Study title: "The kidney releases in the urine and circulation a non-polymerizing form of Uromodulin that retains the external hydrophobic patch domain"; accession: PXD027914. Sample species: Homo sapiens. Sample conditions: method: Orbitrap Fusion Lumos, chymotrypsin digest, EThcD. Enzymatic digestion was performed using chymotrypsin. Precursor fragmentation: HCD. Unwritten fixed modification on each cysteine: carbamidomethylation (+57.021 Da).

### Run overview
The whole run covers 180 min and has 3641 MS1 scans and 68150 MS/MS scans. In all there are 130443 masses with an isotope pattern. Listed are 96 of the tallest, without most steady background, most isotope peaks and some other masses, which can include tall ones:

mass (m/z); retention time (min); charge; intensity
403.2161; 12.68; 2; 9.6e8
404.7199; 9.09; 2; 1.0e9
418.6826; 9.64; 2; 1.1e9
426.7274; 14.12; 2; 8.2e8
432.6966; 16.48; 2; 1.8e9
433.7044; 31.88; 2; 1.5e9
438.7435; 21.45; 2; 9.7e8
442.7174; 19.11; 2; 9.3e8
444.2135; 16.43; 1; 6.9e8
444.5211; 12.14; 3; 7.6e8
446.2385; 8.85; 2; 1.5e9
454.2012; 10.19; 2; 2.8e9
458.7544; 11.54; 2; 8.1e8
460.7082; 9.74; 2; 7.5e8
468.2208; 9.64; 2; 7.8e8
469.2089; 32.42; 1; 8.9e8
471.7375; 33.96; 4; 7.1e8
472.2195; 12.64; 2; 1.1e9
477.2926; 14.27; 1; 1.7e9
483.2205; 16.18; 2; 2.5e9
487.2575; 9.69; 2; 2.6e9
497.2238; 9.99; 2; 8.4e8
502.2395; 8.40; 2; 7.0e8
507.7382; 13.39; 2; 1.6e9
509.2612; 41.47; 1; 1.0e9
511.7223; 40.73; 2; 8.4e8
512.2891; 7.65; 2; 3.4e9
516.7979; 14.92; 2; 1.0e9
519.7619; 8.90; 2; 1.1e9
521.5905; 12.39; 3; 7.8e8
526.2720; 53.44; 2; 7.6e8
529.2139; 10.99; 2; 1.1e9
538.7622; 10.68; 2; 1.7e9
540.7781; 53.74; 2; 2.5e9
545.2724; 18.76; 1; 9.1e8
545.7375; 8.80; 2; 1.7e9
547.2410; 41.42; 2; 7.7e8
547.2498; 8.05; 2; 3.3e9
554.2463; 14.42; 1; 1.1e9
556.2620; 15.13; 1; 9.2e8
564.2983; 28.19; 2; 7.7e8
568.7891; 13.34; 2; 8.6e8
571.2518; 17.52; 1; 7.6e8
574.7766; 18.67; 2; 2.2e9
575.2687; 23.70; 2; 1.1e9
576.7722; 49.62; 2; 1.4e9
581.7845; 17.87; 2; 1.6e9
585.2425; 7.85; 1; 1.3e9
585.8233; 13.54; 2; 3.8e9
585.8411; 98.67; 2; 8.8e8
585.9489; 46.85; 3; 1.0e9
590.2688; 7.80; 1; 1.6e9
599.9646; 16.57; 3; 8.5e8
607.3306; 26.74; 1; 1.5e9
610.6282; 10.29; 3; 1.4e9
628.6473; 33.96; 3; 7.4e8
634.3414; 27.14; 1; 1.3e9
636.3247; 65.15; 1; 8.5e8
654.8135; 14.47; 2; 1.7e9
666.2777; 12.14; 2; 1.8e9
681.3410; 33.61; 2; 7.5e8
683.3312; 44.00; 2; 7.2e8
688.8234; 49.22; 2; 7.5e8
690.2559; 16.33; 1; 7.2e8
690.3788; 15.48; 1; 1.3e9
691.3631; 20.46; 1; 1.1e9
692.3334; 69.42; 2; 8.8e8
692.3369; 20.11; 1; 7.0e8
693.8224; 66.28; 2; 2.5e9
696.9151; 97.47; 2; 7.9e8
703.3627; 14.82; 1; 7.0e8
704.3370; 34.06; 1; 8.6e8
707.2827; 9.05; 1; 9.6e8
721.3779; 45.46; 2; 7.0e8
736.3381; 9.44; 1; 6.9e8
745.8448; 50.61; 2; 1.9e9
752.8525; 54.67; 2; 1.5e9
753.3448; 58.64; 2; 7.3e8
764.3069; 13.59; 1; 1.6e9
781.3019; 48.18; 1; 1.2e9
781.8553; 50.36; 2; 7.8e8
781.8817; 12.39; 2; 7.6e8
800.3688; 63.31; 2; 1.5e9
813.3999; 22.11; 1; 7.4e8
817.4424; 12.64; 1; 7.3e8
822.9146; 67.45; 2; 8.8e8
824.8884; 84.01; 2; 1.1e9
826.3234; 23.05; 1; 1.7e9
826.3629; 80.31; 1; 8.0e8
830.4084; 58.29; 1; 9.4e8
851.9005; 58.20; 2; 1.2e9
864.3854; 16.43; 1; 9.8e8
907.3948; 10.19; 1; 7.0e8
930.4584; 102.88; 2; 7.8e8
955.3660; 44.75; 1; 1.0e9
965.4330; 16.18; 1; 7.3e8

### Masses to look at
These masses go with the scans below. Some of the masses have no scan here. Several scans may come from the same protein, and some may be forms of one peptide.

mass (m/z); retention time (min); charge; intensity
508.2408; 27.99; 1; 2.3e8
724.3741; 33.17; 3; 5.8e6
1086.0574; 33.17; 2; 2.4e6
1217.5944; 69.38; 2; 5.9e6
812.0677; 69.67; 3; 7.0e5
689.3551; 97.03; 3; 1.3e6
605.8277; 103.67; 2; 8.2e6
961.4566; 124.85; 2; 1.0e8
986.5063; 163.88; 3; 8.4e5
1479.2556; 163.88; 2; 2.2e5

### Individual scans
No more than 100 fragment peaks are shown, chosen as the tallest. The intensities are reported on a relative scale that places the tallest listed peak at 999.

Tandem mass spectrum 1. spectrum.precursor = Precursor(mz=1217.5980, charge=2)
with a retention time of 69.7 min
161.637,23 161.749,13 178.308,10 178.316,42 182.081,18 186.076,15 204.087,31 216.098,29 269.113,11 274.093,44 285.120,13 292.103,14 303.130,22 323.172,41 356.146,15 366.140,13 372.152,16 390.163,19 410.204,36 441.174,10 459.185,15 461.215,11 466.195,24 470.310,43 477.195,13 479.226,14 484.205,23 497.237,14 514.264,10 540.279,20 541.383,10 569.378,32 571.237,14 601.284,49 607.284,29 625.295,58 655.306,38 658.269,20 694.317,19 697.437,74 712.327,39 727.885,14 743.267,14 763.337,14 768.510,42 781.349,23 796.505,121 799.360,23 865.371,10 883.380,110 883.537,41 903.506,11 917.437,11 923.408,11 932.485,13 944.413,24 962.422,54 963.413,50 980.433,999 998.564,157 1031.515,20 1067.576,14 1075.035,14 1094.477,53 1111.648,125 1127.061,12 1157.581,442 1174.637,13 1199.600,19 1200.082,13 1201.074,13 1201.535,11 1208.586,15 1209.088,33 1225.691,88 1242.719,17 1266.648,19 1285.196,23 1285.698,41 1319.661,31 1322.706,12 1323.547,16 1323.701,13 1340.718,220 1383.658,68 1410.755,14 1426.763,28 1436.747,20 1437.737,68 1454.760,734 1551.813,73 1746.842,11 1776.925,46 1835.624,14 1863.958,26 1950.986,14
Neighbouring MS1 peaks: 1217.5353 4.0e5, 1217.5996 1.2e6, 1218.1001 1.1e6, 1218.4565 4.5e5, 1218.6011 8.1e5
Candidate peptides:
- TIVRVQVSDINDNPPQSSQSSY 99%
Source protein: Protocadherin gamma-C3 (PCDHGC3, Q9UN70)
Identified fragments: y1 182.081, int(QS) 216.098, y2 269.113, int(QSS-H2O) 285.120, int(QSS) 303.130, int(PPQ) 323.172, y3 356.146, int(SSQS) 390.163, int(PPQS) 410.204, int(NDNP) 441.174, y4-H2O 466.195, b4 470.310, y4 484.205, int(PPQSS) 497.237, a5 541.383, b5 569.378, y5 571.237, int(PPQSSQ) 625.295, y6 658.269, b6 697.437, b13++ 727.885, a7 768.510, b7 796.505, y8-H2O 865.371, y8 883.380, b8 883.537, b17++ 932.485, y9-H2O 962.422, y9-NH3 963.413, y9 980.433, b9 998.564, b19-NH3++ 1031.515, b20-NH3++ 1075.035, y10 1094.477, b10 1111.648, b21++ 1127.061, prec-H2O++ 1208.586, prec-NH3++ 1209.088, b11 1225.691, b12-H2O 1322.706, y12 1323.547, b12-NH3 1323.701, b12 1340.718, a13 1426.763, b13-H2O 1436.747, b13-NH3 1437.737, b13 1454.760, b14 1551.813, b16 1776.925, b17 1863.958, b18 1950.986

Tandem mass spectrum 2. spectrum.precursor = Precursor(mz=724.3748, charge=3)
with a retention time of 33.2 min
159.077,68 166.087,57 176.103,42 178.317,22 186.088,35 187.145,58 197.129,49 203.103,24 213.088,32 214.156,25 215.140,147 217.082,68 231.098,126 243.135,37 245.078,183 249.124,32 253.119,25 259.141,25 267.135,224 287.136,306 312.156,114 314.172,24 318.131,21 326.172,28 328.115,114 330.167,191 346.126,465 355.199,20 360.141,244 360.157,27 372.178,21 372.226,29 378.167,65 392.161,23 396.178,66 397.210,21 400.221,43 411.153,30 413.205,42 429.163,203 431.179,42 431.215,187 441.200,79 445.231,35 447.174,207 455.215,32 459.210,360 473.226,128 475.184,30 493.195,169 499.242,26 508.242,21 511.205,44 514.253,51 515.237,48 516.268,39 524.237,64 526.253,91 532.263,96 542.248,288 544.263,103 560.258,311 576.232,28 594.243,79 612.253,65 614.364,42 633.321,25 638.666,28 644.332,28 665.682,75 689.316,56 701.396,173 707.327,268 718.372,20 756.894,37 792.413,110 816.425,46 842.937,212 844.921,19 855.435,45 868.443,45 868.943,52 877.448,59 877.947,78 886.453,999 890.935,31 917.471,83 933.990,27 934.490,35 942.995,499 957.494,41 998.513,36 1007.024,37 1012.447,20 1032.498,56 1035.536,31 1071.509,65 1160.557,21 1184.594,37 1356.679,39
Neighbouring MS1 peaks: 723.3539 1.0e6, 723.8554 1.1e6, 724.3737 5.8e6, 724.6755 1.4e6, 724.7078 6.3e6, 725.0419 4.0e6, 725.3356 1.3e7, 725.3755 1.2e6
Candidate peptides:
- TGQISTARPVQDTDSPRQTL 99%
Source protein: Protocadherin gamma-C3 (PCDHGC3, Q9UN70)
Identified fragments: b2 159.077, y2-H2O 215.140, a3 259.141, b3 287.136, a4 372.226, b4 400.221, y9-NH3++ 508.242, y5 614.364, y6 701.396, prec-H2O+++ 718.372, y13++ 756.894, y14++ 792.413, y7 816.425, y15++ 842.937, y16-H2O++ 877.448, y16-NH3++ 877.947, y16++ 886.453, y8 917.471, y17-H2O++ 933.990, y17-NH3++ 934.490, y17++ 942.995, y18-NH3++ 998.513, y18++ 1007.024, y9 1032.498, y19++ 1035.536, y10 1160.557, y12 1356.679

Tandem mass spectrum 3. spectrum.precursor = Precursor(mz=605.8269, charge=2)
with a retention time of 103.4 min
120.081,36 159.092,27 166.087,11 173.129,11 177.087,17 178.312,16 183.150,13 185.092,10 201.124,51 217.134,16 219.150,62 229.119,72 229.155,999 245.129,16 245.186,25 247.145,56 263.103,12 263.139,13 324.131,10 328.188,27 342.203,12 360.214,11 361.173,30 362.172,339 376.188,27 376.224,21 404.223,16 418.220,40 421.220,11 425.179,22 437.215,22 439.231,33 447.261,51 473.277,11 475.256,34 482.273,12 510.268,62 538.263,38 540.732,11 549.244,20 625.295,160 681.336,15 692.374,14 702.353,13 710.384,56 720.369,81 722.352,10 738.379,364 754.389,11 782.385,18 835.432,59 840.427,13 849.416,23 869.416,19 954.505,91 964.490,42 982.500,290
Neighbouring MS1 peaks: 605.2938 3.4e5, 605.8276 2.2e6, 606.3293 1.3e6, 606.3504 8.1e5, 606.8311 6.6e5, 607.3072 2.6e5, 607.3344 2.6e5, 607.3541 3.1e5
Candidate peptides:
- TVTHADLPFPL 99%
Identified fragments: immonium F 120.081, a2 173.129, b2 201.124, int(PF-CO) 217.134, int(DL) 229.119, y2 229.155, int(PF) 245.129, int(HAD) 324.131, y3 376.224, b8++ 418.220, b4-H2O 421.220, int(THAD) 425.179, int(HADL) 437.215, b4 439.231, y4 473.277, a5 482.273, b5 510.268, b6 625.295, a7 710.384, b7-H2O 720.369, b7 738.379, b8 835.432, a9 954.505, b9-H2O 964.490, b9 982.500

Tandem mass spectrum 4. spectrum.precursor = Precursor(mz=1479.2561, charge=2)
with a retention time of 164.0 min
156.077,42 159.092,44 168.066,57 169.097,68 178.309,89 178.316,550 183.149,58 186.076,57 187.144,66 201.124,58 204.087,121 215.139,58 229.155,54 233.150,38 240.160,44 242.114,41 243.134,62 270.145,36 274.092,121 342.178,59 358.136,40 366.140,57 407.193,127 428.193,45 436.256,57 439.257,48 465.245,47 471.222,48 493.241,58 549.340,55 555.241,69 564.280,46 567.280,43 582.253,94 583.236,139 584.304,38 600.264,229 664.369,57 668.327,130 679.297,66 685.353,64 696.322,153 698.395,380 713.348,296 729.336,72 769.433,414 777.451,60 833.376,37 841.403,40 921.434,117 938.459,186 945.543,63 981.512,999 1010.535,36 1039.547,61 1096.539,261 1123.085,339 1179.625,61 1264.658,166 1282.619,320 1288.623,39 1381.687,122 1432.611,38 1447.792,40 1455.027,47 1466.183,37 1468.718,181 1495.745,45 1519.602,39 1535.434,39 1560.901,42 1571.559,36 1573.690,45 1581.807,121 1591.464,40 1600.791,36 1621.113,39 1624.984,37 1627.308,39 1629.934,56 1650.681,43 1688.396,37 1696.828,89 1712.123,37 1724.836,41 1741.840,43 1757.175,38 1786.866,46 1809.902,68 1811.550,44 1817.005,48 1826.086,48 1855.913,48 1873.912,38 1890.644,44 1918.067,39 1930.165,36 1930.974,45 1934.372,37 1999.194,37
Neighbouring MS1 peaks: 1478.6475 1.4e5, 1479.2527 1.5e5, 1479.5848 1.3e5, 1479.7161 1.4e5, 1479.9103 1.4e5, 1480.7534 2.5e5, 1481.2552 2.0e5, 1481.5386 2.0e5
Candidate peptides:
- IEENNLPGAPILN[Deamidated]LSVWDPDAPQNARL 99%
Source protein: Protocadherin gamma-C3 (PCDHGC3, Q9UN70)
Identified fragments: immonium W 159.092, int(AP) 169.097, int(LS) 201.124, a2 215.139, b2 243.134, int(NNL) 342.178, int(ENN) 358.136, int(PGAPI) 436.256, int(PILN[Deamidated]) 439.257, int(ENNL) 471.222, int(PGAPIL) 549.340, b5-H2O 582.253, b5-NH3 583.236, b5 600.264, a6 685.353, b6-NH3 696.322, y6 698.395, b6 713.348, y7 769.433, b9-NH3 921.434, b9 938.459, y9 981.512, y18++ 1010.535, y10 1096.539, y21++ 1123.085, y22++ 1179.625, y11 1282.619, y12 1381.687, y13 1468.718, y14 1581.807, y15 1696.828, y16 1809.902

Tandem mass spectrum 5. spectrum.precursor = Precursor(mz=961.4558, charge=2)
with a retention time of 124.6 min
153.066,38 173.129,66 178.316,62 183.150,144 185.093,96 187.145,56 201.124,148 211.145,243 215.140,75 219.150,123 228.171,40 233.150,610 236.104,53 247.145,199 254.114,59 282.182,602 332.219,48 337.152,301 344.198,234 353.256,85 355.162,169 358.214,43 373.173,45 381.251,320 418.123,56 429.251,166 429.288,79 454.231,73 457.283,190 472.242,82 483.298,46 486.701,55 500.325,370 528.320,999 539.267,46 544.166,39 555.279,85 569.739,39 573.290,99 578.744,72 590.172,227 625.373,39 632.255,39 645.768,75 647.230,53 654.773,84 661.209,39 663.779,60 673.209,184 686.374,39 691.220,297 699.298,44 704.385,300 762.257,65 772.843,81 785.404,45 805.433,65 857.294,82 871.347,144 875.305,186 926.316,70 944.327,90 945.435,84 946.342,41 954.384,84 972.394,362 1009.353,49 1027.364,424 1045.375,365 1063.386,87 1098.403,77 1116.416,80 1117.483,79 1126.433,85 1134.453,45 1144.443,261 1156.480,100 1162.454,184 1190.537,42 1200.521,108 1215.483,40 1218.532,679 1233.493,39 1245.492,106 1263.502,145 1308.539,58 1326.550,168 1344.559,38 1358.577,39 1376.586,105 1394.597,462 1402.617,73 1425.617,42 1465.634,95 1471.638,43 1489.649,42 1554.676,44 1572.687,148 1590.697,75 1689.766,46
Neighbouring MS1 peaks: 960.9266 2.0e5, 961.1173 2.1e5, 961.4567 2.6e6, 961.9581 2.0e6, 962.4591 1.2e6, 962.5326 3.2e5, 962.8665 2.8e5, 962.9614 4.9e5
Candidate peptides:
- VFPLAPCCGDTPSSTVTL 99%
Identified fragments: y2-H2O 215.140, a2 219.150, y2 233.150, b2 247.145, int(PLA) 282.182, y3 332.219, b3 344.198, int(FPL) 358.214, int(TPSS) 373.173, int(PCC) 418.123, int(FPLA) 429.251, a4 429.288, b4 457.283, int(PSSTV) 472.242, a5 500.325, b5 528.320, int(PLAPC) 539.267, int(PSSTVT) 573.290, int(PCCGD) 590.172, b6 625.373, y7-H2O 686.374, int(PCCGDT) 691.220, int(PLAPCC) 699.298, y7 704.385, b7 785.404, y8 805.433, b8 945.435, b10 1117.483, a11 1190.537, b11-H2O 1200.521, b11 1218.532, y13-H2O 1376.586, y13 1394.597, b13 1402.617, y14 1465.634, b14-H2O 1471.638, b14 1489.649, b15-H2O 1572.687, b15 1590.697, b16 1689.766

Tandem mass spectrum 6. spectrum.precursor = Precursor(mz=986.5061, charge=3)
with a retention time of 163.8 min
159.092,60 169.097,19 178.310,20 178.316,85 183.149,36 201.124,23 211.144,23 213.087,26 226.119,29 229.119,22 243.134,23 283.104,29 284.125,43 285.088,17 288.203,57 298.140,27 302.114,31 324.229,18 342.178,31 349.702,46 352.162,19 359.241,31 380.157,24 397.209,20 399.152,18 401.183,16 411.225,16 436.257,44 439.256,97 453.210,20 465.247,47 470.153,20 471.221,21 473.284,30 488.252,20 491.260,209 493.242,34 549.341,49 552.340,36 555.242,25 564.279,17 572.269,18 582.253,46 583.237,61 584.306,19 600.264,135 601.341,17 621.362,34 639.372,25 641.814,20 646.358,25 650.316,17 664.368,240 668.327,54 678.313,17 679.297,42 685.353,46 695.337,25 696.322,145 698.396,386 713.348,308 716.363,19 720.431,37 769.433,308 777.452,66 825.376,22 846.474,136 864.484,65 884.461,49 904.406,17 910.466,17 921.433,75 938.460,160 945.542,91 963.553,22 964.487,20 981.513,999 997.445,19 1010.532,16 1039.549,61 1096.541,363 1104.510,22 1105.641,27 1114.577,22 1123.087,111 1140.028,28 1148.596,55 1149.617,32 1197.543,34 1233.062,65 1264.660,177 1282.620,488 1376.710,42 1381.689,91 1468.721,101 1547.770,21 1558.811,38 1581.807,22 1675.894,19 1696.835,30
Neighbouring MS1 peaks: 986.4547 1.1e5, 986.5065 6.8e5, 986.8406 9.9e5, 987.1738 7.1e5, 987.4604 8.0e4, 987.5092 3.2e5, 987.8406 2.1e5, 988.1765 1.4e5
The same neutral mass as scan 4, at another charge and at about the same time. Shared peaks include scan 4's y10, y11, y12, y13, y14, y15, y18++ and y21++.
Candidate peptides:
- IEENNLPGAPILN[Deamidated]LSVWDPDAPQNARL 99%
Source protein: Protocadherin gamma-C3 (PCDHGC3, Q9UN70)
Identified fragments: immonium W 159.092, int(AP) 169.097, int(LP-CO) 183.149, int(LS) 201.124, int(LP) 211.144, int(DP) 213.087, int(PQ) 226.119, int(LN[Deamidated]) 229.119, b2 243.134, int(PDA) 284.125, y2 288.203, int(WD) 302.114, int(PIL) 324.229, int(NNL) 342.178, y6++ 349.702, y3 359.241, int(DPDA) 399.152, int(VWD) 401.183, int(PGAPI) 436.257, int(PILN[Deamidated]) 439.256, int(ENNL) 471.221, y4 473.284, y9++ 491.260, int(PGAPIL) 549.341, int(PILN[Deamidated]L) 552.340, a5 572.269, b5-H2O 582.253, b5-NH3 583.237, b5 600.264, y5 601.341, int(PILN[Deamidated]LS) 639.372, y11++ 641.814, a6 685.353, b6-H2O 695.337, b6-NH3 696.322, y6 698.396, b6 713.348, y7 769.433, y8 884.461, a9 910.466, b9-NH3 921.433, b9 938.460, y9-NH3 964.487, y9 981.513, y18++ 1010.532, y10 1096.541, y21-NH3++ 1114.577, y21++ 1123.087, b11 1148.596, y11 1282.620, b13 1376.710, y12 1381.689, y13 1468.721, b15-H2O 1558.811, y14 1581.807, b16 1675.894, y15 1696.835

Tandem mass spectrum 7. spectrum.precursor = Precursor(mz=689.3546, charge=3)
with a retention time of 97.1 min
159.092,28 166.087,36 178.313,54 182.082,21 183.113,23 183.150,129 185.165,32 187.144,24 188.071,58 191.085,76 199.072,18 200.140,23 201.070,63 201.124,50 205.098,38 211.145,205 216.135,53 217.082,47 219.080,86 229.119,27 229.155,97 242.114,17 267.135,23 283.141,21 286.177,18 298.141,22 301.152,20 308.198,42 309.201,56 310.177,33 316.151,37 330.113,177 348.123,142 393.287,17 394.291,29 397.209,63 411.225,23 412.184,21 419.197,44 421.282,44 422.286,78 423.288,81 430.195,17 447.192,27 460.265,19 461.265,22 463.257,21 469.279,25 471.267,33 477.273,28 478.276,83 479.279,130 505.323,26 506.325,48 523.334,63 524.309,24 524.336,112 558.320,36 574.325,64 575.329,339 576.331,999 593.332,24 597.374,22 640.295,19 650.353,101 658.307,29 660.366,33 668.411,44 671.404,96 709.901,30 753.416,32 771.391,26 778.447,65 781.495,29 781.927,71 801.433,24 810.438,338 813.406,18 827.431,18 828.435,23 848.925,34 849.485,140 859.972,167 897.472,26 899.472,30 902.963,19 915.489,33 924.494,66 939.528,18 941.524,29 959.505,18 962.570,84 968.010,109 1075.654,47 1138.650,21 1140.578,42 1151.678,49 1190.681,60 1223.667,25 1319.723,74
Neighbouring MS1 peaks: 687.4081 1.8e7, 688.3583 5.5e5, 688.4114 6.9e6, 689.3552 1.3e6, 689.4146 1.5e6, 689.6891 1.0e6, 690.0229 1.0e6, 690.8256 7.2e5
Candidate peptides: none found

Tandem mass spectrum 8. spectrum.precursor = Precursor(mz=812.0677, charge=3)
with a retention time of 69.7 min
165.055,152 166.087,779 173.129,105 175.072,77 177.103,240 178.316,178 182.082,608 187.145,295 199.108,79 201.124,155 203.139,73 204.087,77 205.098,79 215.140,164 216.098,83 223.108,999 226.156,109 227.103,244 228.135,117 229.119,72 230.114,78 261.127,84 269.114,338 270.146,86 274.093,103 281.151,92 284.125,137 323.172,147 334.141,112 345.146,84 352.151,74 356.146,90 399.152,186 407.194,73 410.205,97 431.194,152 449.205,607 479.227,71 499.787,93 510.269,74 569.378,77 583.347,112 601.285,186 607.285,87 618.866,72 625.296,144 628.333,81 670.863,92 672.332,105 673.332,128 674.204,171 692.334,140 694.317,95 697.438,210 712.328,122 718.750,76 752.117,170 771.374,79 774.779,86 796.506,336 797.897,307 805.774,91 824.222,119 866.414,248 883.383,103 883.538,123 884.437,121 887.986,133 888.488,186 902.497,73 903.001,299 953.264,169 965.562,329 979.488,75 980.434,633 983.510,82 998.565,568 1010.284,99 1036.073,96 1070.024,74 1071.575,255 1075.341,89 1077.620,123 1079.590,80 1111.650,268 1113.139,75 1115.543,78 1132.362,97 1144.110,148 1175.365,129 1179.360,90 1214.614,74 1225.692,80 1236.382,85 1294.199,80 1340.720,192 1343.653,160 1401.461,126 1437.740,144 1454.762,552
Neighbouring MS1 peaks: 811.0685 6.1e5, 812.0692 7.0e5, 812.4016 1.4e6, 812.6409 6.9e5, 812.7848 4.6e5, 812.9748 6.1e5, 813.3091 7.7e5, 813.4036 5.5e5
The same neutral mass as scan 1, in a different charge state and at about the same time. Recurring here: scan 1's b11, b12, b13, y1, y2, y3, y8 and y9.
Candidate peptides:
- TIVRVQVSDINDNPPQSSQSSY 99%
Source protein: Protocadherin gamma-C3 (PCDHGC3, Q9UN70)
Identified fragments: y1 182.082, a2 187.145, b2 215.140, y2 269.114, int(PPQ) 323.172, y3 356.146, int(PPQS) 410.205, b9++ 499.787, b5 569.378, int(PPQSSQ) 625.296, b12++ 670.863, b6 697.438, b7 796.506, y8 883.383, b8 883.538, y9 980.434, b9 998.565, b10 1111.650, b11 1225.692, b12 1340.720, b13-NH3 1437.740, b13 1454.762

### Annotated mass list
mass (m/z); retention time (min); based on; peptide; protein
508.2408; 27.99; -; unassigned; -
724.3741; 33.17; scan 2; TGQISTARPVQDTDSPRQTL; PCDHGC3
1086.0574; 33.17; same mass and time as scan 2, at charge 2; TGQISTARPVQDTDSPRQTL; PCDHGC3
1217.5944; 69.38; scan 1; TIVRVQVSDINDNPPQSSQSSY; PCDHGC3
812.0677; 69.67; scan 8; TIVRVQVSDINDNPPQSSQSSY; PCDHGC3
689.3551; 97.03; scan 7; unassigned; -
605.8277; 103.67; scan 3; TVTHADLPFPL; -
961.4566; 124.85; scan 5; VFPLAPCCGDTPSSTVTL; -
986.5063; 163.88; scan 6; IEENNLPGAPILN[Deamidated]LSVWDPDAPQNARL; PCDHGC3
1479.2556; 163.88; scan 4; IEENNLPGAPILN[Deamidated]LSVWDPDAPQNARL; PCDHGC3

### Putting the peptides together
- Scans 1, 2, 4, 6 and 8: 3 peptides of Protocadherin gamma-C3 (PCDHGC3, Q9UN70). These scans cover residues 441-462, 466-492 and 625-644 of its 934 residues.